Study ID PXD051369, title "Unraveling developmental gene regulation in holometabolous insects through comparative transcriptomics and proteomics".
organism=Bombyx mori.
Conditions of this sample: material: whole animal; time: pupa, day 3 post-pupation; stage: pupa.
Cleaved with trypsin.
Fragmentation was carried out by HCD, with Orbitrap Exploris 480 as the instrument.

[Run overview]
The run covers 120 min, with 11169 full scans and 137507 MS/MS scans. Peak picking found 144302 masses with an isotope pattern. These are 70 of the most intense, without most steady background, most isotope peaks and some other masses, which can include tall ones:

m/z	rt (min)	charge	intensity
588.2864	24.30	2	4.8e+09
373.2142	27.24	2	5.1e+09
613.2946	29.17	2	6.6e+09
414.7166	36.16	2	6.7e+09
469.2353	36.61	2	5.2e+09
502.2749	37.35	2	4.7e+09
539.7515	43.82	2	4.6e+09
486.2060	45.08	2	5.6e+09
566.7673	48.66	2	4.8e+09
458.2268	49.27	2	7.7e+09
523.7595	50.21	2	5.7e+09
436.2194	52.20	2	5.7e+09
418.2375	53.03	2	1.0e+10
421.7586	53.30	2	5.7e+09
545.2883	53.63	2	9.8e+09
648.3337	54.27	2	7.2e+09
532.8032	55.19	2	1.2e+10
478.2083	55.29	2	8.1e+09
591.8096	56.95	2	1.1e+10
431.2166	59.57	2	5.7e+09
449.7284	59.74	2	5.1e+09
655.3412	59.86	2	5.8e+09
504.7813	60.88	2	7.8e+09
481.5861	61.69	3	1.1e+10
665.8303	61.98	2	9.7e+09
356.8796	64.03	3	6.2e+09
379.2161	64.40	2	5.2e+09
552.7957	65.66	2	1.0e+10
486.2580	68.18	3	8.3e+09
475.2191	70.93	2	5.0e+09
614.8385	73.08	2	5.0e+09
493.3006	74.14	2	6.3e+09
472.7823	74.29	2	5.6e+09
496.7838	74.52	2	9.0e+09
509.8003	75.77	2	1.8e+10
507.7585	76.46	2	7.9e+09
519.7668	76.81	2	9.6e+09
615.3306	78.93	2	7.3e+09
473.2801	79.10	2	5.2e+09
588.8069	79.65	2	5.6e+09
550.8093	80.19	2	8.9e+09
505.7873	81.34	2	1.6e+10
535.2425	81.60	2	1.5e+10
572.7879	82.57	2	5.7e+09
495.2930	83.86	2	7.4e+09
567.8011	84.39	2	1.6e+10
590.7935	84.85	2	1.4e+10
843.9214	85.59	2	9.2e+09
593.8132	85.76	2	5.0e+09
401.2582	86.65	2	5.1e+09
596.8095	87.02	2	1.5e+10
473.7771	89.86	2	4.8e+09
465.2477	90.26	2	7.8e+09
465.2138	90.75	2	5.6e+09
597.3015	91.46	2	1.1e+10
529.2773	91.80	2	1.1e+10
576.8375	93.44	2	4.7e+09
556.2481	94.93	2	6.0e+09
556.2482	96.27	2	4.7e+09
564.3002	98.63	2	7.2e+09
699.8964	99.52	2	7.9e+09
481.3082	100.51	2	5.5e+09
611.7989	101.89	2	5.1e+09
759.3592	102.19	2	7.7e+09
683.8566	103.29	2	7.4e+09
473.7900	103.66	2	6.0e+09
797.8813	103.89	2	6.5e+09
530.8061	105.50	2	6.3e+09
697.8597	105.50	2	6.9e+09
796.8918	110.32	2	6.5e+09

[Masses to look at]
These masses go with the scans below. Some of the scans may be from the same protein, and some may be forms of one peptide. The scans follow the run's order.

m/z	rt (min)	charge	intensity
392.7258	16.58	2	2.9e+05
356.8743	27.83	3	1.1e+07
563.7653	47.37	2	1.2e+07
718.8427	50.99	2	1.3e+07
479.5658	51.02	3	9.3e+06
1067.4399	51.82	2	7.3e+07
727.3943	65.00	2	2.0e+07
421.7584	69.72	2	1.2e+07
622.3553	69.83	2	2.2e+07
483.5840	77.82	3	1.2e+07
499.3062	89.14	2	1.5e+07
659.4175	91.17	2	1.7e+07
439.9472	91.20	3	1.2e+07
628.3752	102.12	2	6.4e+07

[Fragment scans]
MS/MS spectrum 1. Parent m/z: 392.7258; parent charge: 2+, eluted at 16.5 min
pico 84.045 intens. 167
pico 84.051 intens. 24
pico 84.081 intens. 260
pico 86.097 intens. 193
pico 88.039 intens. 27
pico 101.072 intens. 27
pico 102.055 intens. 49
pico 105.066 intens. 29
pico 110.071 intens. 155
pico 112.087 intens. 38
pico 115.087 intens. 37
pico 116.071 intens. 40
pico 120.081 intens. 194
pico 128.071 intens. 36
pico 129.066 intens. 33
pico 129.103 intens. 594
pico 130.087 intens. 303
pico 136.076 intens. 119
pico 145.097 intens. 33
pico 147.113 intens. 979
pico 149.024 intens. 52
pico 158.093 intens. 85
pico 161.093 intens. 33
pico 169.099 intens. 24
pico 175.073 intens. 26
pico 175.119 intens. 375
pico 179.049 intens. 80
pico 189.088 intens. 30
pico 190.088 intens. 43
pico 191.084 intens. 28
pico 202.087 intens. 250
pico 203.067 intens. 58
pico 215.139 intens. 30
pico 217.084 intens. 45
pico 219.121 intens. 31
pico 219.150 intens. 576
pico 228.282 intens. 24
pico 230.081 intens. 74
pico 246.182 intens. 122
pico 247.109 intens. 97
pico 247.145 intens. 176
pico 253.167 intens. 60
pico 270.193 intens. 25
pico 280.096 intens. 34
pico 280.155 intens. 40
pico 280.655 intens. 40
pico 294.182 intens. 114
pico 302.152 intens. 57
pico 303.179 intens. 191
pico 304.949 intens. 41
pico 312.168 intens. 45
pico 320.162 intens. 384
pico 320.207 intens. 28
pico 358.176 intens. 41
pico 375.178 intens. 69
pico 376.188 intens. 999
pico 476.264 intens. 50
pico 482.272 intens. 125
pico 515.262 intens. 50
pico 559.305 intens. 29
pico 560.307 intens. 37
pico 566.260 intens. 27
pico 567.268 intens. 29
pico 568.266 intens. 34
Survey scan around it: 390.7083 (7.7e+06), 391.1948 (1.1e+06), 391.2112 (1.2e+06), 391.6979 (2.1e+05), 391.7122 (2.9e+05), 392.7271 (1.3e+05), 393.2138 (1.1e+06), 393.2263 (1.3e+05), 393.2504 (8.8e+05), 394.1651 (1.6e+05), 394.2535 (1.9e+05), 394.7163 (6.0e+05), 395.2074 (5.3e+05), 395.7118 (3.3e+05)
Peak annotations: nothing assigned
Best candidate: none found

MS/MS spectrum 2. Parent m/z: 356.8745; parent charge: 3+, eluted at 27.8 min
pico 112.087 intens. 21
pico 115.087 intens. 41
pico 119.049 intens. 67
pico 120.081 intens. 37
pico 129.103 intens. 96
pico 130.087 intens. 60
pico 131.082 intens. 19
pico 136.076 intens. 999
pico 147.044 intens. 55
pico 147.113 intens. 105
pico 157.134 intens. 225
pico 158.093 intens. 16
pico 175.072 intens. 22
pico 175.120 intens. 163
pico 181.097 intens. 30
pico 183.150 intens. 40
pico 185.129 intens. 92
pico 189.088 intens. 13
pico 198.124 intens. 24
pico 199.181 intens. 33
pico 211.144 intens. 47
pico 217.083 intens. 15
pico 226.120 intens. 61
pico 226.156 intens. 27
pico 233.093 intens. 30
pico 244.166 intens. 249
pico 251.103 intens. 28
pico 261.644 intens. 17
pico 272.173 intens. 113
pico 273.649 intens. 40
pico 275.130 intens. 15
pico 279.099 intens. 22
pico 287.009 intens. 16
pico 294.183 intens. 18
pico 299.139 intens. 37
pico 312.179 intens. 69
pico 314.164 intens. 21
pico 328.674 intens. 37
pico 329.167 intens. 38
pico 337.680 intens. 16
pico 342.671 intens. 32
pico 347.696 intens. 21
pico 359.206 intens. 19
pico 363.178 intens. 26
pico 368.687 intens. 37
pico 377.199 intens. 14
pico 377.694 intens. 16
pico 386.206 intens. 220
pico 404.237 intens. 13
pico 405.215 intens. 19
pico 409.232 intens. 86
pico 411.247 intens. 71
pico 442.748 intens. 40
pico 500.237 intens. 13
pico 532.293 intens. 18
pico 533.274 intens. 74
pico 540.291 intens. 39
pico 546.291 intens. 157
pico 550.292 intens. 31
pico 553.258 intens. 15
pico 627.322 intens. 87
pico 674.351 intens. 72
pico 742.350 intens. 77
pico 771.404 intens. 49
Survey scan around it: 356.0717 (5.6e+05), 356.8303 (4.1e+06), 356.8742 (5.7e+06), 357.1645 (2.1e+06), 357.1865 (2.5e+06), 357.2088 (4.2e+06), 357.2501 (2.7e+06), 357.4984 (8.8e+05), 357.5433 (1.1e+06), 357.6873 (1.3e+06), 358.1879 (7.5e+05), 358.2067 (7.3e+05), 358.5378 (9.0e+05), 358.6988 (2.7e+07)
Peak annotations: 112.087 (imm. R-NH3) | 157.134 (a2) | 158.093 (y1-NH3) | 175.120 (y1) | 185.129 (b2) | 272.173 (y2) | 273.649 (y4^2) | 329.167 (y5-NH3^2) | 337.680 (y5^2) | 363.178 (int PQH) | 377.694 (y6-NH3^2) | 386.206 (y6^2) | 409.232 (y3) | 442.748 (y7^2) | 500.237 (int PQHH) | 546.291 (y4) | 674.351 (y5) | 771.404 (y6)
Best candidate: ALLPQHHPR
Est. probability: 99%
Also possible: none
From: Eukaryotic translation initiation factor 4 gamma 2 (A0A8R2HQR7)

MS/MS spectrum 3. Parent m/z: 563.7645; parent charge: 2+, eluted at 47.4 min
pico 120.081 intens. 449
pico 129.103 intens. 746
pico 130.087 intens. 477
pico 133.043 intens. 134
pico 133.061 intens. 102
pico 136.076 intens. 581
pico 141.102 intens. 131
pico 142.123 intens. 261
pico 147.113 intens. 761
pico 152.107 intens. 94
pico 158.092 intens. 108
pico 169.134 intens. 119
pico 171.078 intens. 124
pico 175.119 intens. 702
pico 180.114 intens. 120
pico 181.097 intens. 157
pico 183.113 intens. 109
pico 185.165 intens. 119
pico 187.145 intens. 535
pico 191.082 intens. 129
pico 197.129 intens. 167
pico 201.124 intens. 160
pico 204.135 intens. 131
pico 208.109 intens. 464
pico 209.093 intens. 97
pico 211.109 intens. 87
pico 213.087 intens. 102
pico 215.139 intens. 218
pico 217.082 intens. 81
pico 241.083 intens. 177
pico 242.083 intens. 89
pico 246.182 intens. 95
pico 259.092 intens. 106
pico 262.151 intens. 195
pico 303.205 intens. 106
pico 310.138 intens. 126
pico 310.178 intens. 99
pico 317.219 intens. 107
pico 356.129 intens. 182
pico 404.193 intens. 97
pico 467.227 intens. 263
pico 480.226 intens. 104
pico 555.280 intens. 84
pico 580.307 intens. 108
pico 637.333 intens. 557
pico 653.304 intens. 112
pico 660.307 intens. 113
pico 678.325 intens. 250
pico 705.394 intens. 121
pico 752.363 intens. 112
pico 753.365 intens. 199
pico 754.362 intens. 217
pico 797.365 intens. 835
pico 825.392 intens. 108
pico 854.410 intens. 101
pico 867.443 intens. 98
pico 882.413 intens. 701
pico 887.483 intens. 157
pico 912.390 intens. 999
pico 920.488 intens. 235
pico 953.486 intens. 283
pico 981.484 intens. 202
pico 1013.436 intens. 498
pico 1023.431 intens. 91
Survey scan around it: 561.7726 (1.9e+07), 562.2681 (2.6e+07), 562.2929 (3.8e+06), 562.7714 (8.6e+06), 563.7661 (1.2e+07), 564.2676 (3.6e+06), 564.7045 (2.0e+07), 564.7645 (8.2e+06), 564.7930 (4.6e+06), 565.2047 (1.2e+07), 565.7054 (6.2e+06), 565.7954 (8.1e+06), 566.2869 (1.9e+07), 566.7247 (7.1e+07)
Peak annotations: 133.043 (imm. C(cam)) | 136.076 (imm. Y) | 158.092 (y1-NH3) | 175.119 (y1) | 187.145 (a2) | 197.129 (b2-H2O) | 215.139 (b2) | 467.227 (y3) | 580.307 (y4) | 637.333 (y5) | 660.307 (b6) | 797.365 (y6) | 912.390 (y7) | 1013.436 (y8)
Best candidate: LTDC(+57.02)GLYER
Est. probability: 99%
Also possible: none
From: Sec16 Sec23-binding domain-containing protein (A0A8R2M0M4)

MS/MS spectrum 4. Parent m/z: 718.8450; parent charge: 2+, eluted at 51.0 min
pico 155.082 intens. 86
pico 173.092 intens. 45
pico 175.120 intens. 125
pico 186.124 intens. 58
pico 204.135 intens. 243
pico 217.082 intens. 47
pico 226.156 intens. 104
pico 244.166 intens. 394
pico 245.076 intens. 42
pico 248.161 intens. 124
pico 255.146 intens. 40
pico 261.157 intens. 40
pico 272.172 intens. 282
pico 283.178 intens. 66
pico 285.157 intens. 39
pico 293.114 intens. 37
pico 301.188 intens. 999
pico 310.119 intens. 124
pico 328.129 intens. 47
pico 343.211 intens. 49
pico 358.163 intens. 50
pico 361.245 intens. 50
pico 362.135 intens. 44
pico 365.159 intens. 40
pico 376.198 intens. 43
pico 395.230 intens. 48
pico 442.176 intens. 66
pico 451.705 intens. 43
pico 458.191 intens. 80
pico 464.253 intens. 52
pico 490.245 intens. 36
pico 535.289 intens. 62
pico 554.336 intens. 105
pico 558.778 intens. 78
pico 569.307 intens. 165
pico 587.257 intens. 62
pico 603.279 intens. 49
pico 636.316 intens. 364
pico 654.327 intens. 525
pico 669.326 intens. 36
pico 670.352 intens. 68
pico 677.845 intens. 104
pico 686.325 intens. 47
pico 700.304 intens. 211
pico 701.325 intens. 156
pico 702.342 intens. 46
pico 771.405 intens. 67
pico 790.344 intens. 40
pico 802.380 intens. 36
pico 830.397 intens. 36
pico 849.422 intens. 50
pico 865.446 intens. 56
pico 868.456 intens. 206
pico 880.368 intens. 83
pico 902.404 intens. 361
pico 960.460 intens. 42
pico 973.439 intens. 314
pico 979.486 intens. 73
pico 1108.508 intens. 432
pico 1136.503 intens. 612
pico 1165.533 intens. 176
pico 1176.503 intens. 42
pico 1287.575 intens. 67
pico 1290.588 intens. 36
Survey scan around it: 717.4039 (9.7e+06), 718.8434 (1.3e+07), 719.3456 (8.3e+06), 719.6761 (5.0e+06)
Peak annotations: 186.124 (y2-H2O) | 204.135 (y2) | 283.178 (y3-H2O) | 301.188 (y3) | 451.705 (b7^2) | 464.253 (y4) | 535.289 (y5) | 587.257 (b4) | 686.325 (b5) | 902.404 (b7) | 973.439 (b8) | 1108.508 (a9) | 1136.503 (b9) | 1290.588 (b11)
Best candidate: WREDVTDAYPGK
Est. probability: 99%
Also possible: none
From: Eukaryotic translation initiation factor 4 gamma 2 (A0A8R2HQR7)

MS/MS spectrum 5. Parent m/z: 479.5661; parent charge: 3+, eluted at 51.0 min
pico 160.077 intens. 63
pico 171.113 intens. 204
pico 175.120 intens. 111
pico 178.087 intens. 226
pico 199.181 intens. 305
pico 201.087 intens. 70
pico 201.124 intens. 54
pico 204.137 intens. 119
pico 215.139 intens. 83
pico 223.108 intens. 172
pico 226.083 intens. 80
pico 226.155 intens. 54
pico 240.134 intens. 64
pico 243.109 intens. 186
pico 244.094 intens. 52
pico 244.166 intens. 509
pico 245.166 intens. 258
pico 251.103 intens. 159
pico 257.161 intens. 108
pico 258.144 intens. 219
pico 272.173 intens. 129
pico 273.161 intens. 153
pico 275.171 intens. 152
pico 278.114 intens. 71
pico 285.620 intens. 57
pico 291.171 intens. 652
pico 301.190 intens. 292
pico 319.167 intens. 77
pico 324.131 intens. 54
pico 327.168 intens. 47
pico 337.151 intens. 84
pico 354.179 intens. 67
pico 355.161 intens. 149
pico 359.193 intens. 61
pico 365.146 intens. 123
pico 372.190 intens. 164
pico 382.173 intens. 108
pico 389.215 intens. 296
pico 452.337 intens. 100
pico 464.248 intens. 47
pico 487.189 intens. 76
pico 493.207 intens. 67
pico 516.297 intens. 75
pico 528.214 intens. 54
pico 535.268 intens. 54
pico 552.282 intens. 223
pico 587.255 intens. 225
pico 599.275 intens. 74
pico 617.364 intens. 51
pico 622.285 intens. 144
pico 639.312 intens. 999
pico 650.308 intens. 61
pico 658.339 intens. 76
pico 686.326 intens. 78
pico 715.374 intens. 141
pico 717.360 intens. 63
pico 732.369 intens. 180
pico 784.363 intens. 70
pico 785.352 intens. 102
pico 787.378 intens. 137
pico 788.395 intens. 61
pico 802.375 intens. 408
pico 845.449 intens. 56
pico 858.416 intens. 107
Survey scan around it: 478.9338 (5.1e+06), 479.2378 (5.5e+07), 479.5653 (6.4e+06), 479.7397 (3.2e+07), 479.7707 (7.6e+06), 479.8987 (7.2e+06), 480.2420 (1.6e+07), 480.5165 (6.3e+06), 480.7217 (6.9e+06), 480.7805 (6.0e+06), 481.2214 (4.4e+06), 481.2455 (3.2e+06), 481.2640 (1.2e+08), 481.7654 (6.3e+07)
Same neutral mass as scan 4, in a different charge state and at about the same time. The peaks in common include that scan's b4, b5, y2, y3 and y4.
Peak annotations: 204.137 (y2) | 285.620 (b4-NH3^2) | 301.190 (y3) | 464.248 (y4) | 587.255 (b4) | 650.308 (y6) | 686.326 (b5) | 787.378 (b6)
Best candidate: WREDVTDAYPGK
Est. probability: 90%
Also possible: none
From: Eukaryotic translation initiation factor 4 gamma 2 (A0A8R2HQR7)

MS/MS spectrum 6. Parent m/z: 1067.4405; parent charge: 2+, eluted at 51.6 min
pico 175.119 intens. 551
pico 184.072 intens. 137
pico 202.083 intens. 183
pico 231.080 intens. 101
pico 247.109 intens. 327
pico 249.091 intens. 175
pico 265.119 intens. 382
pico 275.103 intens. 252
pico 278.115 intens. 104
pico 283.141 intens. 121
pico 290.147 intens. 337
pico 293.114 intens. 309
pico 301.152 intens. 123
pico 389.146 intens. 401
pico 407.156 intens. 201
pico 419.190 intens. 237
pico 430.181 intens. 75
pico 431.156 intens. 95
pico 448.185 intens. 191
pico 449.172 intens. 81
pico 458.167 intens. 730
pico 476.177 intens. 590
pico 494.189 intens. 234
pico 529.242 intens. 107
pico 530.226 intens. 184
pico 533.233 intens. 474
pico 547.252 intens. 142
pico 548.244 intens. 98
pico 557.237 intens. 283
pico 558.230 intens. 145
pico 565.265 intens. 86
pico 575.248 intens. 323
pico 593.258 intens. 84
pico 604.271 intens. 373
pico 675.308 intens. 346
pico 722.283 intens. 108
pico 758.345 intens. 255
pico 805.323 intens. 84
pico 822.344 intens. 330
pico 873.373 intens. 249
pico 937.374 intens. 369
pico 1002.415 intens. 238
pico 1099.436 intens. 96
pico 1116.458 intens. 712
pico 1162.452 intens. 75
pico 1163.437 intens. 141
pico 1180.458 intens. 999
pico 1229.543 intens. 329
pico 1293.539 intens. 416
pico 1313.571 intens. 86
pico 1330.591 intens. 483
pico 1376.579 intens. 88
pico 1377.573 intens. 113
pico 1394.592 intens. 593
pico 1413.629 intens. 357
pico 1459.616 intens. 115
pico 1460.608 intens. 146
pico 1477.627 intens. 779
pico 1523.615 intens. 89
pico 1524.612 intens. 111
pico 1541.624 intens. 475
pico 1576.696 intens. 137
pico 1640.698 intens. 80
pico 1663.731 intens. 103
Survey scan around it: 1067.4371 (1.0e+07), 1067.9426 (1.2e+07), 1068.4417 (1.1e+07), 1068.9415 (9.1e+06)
Peak annotations: nothing assigned
Best candidate: unidentified

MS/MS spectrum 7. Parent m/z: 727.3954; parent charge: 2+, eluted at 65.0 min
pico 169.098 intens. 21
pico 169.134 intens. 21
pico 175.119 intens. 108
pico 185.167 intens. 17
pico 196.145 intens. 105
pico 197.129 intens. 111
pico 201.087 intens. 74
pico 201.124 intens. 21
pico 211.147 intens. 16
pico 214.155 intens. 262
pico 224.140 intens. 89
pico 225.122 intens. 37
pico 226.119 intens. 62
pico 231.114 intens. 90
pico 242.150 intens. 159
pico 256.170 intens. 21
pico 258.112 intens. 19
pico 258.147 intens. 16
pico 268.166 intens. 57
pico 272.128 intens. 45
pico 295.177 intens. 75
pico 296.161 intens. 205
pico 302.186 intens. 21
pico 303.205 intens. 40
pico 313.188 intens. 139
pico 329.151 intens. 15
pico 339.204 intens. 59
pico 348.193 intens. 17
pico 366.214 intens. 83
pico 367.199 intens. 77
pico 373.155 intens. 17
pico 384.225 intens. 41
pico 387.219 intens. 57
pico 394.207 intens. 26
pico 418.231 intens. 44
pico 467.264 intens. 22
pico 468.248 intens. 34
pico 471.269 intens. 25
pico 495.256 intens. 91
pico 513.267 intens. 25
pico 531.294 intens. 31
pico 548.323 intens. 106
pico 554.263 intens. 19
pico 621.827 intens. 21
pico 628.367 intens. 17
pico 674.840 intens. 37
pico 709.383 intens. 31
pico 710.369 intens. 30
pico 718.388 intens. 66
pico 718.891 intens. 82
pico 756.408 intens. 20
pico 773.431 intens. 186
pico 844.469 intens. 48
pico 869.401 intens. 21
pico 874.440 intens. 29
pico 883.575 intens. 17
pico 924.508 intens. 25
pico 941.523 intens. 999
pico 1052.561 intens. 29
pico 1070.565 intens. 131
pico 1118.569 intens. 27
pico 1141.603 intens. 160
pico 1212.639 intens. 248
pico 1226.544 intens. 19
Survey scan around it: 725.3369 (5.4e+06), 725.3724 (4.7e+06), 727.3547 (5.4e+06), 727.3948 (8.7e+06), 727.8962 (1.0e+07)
Peak annotations: 169.098 (int PA) | 175.119 (y1) | 201.087 (int AE) | 214.155 (a2) | 224.140 (b2-H2O) | 225.122 (b2-NH3) | 226.119 (int PQ) | 242.150 (b2) | 295.177 (b3-H2O) | 296.161 (b3-NH3) | 313.188 (b3) | 339.204 (int QPL) | 366.214 (b4-H2O) | 367.199 (b4-NH3) | 384.225 (b4) | 387.219 (y6^2) | 394.207 (int PAPQ) | 471.269 (y8^2) | 495.256 (b5-H2O) | 513.267 (b5) | 531.294 (y4-NH3) | 548.323 (y4) | 718.388 (prec-H2O^2) | 718.891 (prec-H2O^2+i) | 756.408 (y6-NH3) | 773.431 (y6) | 844.469 (y7) | 941.523 (y8) | 1052.561 (y9-H2O) | 1070.565 (y9) | 1141.603 (y10) | 1212.639 (y11)
Best candidate: QLAAEPAPQPLYR
Est. probability: 99%
Also possible: none
From: Eukaryotic translation initiation factor 4 gamma 2 (A0A8R2HQR7)

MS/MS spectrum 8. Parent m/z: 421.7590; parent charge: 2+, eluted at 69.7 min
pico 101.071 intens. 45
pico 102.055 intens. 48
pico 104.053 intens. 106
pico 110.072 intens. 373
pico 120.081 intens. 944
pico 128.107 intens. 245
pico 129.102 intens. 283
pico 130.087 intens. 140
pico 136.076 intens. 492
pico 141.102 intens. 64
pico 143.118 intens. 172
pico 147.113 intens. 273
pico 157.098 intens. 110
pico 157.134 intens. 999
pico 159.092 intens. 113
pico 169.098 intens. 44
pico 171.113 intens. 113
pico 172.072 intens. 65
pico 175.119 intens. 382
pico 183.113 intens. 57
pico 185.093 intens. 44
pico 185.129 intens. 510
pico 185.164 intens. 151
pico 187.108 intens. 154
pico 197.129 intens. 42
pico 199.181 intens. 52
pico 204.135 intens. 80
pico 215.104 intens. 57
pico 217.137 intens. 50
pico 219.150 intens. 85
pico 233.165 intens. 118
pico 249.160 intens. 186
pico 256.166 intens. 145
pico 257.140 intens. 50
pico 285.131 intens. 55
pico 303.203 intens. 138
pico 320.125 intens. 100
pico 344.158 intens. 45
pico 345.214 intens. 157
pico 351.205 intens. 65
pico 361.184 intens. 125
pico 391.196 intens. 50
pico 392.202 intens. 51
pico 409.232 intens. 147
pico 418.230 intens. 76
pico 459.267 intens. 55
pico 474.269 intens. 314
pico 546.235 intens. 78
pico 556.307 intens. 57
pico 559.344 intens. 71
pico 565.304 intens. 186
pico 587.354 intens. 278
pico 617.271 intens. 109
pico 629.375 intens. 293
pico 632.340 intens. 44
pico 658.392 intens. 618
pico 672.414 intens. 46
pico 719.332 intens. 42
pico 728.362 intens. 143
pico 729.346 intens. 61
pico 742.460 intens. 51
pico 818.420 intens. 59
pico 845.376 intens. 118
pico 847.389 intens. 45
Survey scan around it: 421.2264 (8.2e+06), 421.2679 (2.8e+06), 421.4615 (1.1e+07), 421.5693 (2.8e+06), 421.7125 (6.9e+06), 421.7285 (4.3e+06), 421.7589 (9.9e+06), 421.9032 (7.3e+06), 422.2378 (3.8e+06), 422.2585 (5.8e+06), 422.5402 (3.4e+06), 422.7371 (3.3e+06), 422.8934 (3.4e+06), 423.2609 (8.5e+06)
Peak annotations: 157.134 (a2) | 175.119 (y1) | 185.129 (b2) | 256.166 (b3) | 344.158 (y3-NH3) | 361.184 (y3) | 474.269 (y4) | 587.354 (y5) | 658.392 (y6)
Best candidate: ALALLADR
Est. probability: 99%
Also possible: none
From: Sec16 Sec23-binding domain-containing protein (A0A8R2M0M4)

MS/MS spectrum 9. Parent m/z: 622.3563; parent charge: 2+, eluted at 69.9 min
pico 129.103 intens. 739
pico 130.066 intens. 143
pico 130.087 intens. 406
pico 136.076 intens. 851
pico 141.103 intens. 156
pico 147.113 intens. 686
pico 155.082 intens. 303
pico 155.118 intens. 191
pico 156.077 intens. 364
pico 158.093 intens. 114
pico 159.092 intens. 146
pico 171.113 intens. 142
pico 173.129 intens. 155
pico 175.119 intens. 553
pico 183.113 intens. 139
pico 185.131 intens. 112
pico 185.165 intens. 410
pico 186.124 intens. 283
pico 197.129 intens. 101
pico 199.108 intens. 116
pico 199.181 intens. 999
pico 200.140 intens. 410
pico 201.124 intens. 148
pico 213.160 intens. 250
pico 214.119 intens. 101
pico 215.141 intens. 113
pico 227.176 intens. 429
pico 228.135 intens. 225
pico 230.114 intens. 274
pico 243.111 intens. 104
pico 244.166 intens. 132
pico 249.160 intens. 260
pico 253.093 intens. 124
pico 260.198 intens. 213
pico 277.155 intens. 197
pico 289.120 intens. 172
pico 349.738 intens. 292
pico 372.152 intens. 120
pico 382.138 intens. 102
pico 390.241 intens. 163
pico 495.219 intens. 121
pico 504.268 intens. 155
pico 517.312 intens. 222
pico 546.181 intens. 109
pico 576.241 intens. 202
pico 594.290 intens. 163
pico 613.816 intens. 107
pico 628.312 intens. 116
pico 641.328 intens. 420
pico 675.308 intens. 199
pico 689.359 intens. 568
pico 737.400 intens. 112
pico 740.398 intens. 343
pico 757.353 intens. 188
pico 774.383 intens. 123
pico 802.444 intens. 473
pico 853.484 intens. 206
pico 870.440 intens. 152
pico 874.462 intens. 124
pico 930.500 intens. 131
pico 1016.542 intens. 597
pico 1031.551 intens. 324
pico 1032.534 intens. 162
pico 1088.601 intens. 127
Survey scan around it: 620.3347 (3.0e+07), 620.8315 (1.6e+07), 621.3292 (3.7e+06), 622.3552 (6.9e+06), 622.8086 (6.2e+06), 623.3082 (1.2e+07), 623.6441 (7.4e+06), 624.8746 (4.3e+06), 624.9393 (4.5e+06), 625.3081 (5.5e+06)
Peak annotations: 158.093 (y1-NH3) | 175.119 (y1) | 185.165 (a2) | 213.160 (b2) | 517.312 (y5) | 689.359 (y7) | 802.444 (y8) | 930.500 (y9) | 1031.551 (y10)
Best candidate: LVTQLGDSLAAR
Est. probability: 95%
Also possible: none
From: Sec16 Sec23-binding domain-containing protein (A0A8R2M0M4)

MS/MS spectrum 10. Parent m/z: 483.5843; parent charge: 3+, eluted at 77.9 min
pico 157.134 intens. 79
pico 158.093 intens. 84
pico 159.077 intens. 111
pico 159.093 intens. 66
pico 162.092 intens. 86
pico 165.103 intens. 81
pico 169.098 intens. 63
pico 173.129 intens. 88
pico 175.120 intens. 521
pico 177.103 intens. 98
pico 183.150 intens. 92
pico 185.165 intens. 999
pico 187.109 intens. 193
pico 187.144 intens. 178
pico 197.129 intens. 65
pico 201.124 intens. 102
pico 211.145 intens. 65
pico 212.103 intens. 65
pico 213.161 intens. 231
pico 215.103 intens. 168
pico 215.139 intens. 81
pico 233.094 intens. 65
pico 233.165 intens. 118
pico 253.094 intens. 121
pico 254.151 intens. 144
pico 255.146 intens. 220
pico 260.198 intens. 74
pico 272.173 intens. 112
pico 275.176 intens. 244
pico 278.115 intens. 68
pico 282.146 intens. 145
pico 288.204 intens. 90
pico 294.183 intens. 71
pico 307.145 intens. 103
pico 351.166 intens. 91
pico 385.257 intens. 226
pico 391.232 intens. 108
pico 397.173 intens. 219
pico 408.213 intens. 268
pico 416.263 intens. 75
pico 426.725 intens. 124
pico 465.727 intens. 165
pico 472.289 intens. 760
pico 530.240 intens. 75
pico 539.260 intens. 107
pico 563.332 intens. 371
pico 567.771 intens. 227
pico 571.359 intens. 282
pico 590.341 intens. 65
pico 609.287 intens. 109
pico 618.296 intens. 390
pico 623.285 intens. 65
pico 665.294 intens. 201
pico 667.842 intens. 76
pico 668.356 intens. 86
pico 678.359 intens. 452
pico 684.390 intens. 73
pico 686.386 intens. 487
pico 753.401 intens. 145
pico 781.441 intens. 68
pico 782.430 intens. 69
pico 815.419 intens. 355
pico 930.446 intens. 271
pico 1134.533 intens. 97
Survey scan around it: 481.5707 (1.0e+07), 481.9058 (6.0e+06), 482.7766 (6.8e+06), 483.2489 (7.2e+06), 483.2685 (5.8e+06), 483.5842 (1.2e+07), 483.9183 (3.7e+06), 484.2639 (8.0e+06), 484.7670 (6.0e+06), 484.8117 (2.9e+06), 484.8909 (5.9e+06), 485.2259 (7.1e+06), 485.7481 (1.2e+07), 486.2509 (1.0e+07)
Peak annotations: 158.093 (y1-NH3) | 159.077 (int TG) | 173.129 (int VT-CO) | 175.120 (y1) | 185.165 (a2) | 201.124 (int VT) | 213.161 (b2) | 253.094 (int DH) | 288.204 (y2) | 408.213 (y6^2) | 416.263 (y3) | 465.727 (y7^2) | 539.260 (y8^2) | 563.332 (y4) | 567.771 (y9^2) | 609.287 (y10-H2O^2) | 618.296 (y10^2) | 678.359 (y5) | 815.419 (y6) | 930.446 (y7) | 1134.533 (y9)
Best candidate: IVTGFDHDFQLR picked at isotope +1
Est. probability: 99%
Also possible: none
From: Sec16 Sec23-binding domain-containing protein (A0A8R2M0M4)

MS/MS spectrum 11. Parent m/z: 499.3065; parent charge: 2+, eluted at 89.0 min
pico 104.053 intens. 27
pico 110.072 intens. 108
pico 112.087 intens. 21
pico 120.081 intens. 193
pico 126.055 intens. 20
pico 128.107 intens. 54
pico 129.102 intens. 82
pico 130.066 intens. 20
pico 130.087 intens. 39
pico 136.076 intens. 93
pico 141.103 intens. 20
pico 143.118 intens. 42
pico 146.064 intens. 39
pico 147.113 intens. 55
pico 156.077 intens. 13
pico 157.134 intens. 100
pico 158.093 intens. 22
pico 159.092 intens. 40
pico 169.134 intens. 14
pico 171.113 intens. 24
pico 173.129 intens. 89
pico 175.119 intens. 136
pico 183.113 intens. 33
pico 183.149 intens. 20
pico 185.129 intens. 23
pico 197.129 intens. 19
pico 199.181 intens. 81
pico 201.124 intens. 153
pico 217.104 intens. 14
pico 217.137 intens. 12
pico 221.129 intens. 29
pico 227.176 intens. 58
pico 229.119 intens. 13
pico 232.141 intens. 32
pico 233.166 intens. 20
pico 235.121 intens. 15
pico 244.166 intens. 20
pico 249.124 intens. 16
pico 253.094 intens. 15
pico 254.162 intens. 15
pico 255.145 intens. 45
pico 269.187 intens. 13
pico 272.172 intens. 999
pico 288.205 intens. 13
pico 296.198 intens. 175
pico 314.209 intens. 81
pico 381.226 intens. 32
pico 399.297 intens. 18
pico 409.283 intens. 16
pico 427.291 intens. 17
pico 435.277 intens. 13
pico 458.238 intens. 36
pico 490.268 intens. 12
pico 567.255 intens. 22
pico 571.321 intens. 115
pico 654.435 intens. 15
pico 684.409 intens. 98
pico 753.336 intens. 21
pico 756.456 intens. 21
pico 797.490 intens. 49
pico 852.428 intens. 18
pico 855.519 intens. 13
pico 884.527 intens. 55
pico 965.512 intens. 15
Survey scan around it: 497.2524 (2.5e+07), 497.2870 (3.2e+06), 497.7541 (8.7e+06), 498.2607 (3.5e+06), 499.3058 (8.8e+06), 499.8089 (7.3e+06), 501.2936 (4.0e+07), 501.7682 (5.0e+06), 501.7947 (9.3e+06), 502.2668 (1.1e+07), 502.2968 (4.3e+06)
Peak annotations: 112.087 (imm. R-NH3) | 157.134 (int LA-CO) | 158.093 (y1-NH3) | 173.129 (a2) | 175.119 (y1) | 183.113 (b2-H2O) | 185.129 (int LA) | 199.181 (int LL-CO) | 201.124 (b2) | 227.176 (int LL) | 254.162 (y2-H2O) | 255.145 (y2-NH3) | 272.172 (y2) | 296.198 (b3-H2O) | 314.209 (b3) | 399.297 (a4) | 409.283 (b4-H2O) | 427.291 (b4) | 458.238 (y4) | 571.321 (y5) | 684.409 (y6) | 797.490 (y7) | 884.527 (y8)
Best candidate: LSLLLADPR
Est. probability: 99%
Also possible: none
From: Sec16 Sec23-binding domain-containing protein (A0A8R2M0M4)

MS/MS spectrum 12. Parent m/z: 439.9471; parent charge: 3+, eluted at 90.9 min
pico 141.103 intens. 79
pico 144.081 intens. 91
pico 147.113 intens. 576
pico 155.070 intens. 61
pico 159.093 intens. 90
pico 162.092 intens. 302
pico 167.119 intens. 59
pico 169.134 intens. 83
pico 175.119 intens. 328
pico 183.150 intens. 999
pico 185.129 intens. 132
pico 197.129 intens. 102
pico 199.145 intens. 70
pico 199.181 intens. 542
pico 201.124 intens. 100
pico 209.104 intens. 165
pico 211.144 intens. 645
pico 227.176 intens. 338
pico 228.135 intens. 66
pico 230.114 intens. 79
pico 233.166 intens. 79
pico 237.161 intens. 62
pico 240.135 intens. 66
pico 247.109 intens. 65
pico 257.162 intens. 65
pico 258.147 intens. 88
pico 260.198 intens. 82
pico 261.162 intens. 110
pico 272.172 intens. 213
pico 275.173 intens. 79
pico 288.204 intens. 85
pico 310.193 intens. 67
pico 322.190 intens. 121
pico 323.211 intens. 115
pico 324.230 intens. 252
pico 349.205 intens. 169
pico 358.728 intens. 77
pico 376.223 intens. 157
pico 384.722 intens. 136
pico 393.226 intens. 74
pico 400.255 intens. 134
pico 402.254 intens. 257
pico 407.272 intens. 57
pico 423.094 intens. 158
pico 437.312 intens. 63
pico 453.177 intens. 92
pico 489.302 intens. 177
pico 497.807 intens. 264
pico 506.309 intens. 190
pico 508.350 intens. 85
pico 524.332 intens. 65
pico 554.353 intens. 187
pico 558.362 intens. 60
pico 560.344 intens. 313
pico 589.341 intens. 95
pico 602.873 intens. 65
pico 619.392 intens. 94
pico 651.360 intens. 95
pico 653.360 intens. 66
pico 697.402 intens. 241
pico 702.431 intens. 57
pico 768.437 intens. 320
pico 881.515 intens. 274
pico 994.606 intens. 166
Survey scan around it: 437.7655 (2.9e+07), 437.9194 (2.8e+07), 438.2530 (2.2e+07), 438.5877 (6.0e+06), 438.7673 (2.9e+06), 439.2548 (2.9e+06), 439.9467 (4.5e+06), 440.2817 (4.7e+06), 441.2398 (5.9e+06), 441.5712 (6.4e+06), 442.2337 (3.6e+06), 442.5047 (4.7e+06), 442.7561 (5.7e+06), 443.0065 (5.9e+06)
Peak annotations: 147.113 (y1) | 183.150 (a2) | 185.129 (int LA) | 199.181 (int LL-CO) | 209.104 (int AH) | 211.144 (b2) | 227.176 (int LL) | 230.114 (int TQ) | 257.162 (y2-H2O) | 258.147 (y2-NH3) | 275.173 (y2) | 322.190 (int LAH) | 324.230 (b3) | 349.205 (y6^2) | 376.223 (y3) | 384.722 (y7^2) | 393.226 (int LAHA) | 402.254 (y11^3) | 437.312 (b4) | 489.302 (y4) | 497.807 (y9^2) | 508.350 (int PLLLA) | 554.353 (y10^2) | 560.344 (y5) | 602.873 (y11^2) | 697.402 (y6) | 768.437 (y7) | 881.515 (y8) | 994.606 (y9)
Best candidate: LPLLLAHALTQK
Est. probability: 99%
Also possible: none
From: Eukaryotic translation initiation factor 4 gamma 2 (A0A8R2HQR7)

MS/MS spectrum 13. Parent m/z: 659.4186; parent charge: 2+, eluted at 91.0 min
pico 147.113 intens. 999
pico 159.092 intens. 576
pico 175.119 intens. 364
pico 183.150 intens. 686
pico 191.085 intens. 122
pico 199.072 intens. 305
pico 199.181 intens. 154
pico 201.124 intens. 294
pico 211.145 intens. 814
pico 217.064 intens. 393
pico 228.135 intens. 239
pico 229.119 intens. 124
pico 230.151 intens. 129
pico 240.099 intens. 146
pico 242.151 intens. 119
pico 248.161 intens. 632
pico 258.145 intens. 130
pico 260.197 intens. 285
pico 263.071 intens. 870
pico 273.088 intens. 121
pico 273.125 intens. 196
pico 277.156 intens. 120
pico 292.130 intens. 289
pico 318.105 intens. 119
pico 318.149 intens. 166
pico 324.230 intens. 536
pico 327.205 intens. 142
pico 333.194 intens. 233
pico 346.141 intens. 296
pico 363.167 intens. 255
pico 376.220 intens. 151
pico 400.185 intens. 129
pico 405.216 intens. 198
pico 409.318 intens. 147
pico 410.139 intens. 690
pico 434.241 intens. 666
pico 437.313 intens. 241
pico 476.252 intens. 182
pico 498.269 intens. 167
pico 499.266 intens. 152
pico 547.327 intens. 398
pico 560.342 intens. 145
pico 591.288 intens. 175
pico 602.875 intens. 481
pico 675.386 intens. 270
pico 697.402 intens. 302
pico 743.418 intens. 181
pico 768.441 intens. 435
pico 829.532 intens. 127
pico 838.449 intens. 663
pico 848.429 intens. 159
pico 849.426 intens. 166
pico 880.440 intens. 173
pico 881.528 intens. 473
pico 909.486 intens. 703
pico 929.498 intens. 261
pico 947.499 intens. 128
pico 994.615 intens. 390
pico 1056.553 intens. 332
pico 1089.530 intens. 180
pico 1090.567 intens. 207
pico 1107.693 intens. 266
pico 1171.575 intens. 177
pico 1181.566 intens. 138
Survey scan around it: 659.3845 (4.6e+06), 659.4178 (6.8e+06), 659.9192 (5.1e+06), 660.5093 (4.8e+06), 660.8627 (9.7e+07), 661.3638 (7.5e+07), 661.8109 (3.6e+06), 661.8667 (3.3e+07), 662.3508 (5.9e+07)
Same neutral mass as scan 12, in a different charge state and at about the same time. Recurring here: scan 12's y1, y3, y5, y6, y7, y8, y9 and y11^2.
Peak annotations: 147.113 (y1) | 183.150 (a2) | 211.145 (b2) | 258.145 (y2-NH3) | 324.230 (b3) | 376.220 (y3) | 409.318 (a4) | 437.313 (b4) | 560.342 (y5) | 602.875 (y11^2) | 697.402 (y6) | 768.441 (y7) | 829.532 (b8) | 881.528 (y8) | 994.615 (y9) | 1107.693 (y10)
Best candidate: LPLLLAHALTQK
Est. probability: 99%
Also possible: none
From: Eukaryotic translation initiation factor 4 gamma 2 (A0A8R2HQR7)

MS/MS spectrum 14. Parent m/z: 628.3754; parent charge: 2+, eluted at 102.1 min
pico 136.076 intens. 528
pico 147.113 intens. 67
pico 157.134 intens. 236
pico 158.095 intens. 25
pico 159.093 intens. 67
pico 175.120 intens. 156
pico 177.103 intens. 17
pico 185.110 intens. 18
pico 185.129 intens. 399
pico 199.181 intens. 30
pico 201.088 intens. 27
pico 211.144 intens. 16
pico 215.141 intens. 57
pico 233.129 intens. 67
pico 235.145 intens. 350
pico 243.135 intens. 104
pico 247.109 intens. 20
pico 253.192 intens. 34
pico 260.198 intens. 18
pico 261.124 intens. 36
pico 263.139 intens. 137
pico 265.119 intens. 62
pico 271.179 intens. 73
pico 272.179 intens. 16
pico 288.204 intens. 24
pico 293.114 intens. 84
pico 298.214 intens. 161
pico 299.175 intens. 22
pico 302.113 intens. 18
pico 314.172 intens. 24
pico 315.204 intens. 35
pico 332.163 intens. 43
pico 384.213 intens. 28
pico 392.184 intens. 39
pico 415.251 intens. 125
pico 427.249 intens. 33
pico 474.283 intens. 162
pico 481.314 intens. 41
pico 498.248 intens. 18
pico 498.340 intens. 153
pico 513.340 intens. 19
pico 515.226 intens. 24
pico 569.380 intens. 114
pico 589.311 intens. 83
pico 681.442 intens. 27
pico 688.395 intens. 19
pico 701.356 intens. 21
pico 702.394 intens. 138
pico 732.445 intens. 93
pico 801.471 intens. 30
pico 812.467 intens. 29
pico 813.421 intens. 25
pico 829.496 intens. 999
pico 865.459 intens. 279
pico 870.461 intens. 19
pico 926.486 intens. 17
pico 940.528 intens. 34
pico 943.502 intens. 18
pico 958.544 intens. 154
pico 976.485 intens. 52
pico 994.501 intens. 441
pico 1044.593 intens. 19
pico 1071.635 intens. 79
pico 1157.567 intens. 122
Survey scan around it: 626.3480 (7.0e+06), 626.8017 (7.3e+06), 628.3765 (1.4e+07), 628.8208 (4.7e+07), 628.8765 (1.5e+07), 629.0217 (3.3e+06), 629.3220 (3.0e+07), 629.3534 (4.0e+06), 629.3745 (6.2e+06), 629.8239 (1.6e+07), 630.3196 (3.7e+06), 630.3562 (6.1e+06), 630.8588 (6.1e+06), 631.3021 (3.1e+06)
Peak annotations: 136.076 (imm. Y) | 157.134 (a2) | 158.095 (y1-NH3) | 175.120 (y1) | 185.129 (b2) | 211.144 (int PL) | 215.141 (int LE-CO) | 233.129 (int PY-CO) | 243.135 (int LE) | 261.124 (int PY) | 271.179 (y2-NH3) | 288.204 (y2) | 298.214 (b3) | 332.163 (int PYA) | 415.251 (y7^2) | 481.314 (y4-NH3) | 498.340 (y4) | 569.380 (y5) | 732.445 (y6) | 812.467 (y7-NH3) | 829.496 (y7) | 940.528 (y8-H2O) | 958.544 (y8) | 1071.635 (y9)
Best candidate: ALLEPYAPLLR
Est. probability: 99%
Also possible: none
From: Eukaryotic translation initiation factor 4 gamma 2 (A0A8R2HQR7)
Probable co-eluting peptide: VYEYLDWIR (2+), giving 263.139 (b2) | 392.184 (b3) | 474.283 (y3) | 589.311 (y4) | 702.394 (y5) | 865.459 (y6) | 994.501 (y7) | 1157.567 (y8)

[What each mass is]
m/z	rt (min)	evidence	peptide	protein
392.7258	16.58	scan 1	unlabelled	-
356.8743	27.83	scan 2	ALLPQHHPR	Eukaryotic translation initiation factor 4 gamma 2 (A0A8R2HQR7)
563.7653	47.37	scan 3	LTDC(+57.02)GLYER	Sec16 Sec23-binding domain-containing protein (A0A8R2M0M4)
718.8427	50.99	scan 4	WREDVTDAYPGK	Eukaryotic translation initiation factor 4 gamma 2 (A0A8R2HQR7)
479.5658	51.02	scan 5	WREDVTDAYPGK	Eukaryotic translation initiation factor 4 gamma 2 (A0A8R2HQR7)
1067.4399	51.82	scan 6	unlabelled	-
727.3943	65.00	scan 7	QLAAEPAPQPLYR	Eukaryotic translation initiation factor 4 gamma 2 (A0A8R2HQR7)
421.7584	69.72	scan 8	ALALLADR	Sec16 Sec23-binding domain-containing protein (A0A8R2M0M4)
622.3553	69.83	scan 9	LVTQLGDSLAAR	Sec16 Sec23-binding domain-containing protein (A0A8R2M0M4)
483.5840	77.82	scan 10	IVTGFDHDFQLR picked at isotope +1	Sec16 Sec23-binding domain-containing protein (A0A8R2M0M4)
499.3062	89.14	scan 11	LSLLLADPR	Sec16 Sec23-binding domain-containing protein (A0A8R2M0M4)
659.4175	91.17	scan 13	LPLLLAHALTQK	Eukaryotic translation initiation factor 4 gamma 2 (A0A8R2HQR7)
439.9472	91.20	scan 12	LPLLLAHALTQK	Eukaryotic translation initiation factor 4 gamma 2 (A0A8R2HQR7)
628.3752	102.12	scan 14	ALLEPYAPLLR	Eukaryotic translation initiation factor 4 gamma 2 (A0A8R2HQR7)

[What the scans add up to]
- Scans 2, 4, 5, 7, 12, 13 and 14: 5 peptides of Eukaryotic translation initiation factor 4 gamma 2 (A0A8R2HQR7). These scans cover residues 409-429, 512-524, 573-583 and 635-646 of its 672 residues.
- Scans 3, 8, 9, 10 and 11: 5 peptides of Sec16 Sec23-binding domain-containing protein (A0A8R2M0M4). These scans cover residues 780-791, 1523-1534, 1570-1578, 1623-1631 and 1652-1659 of its 2044 residues.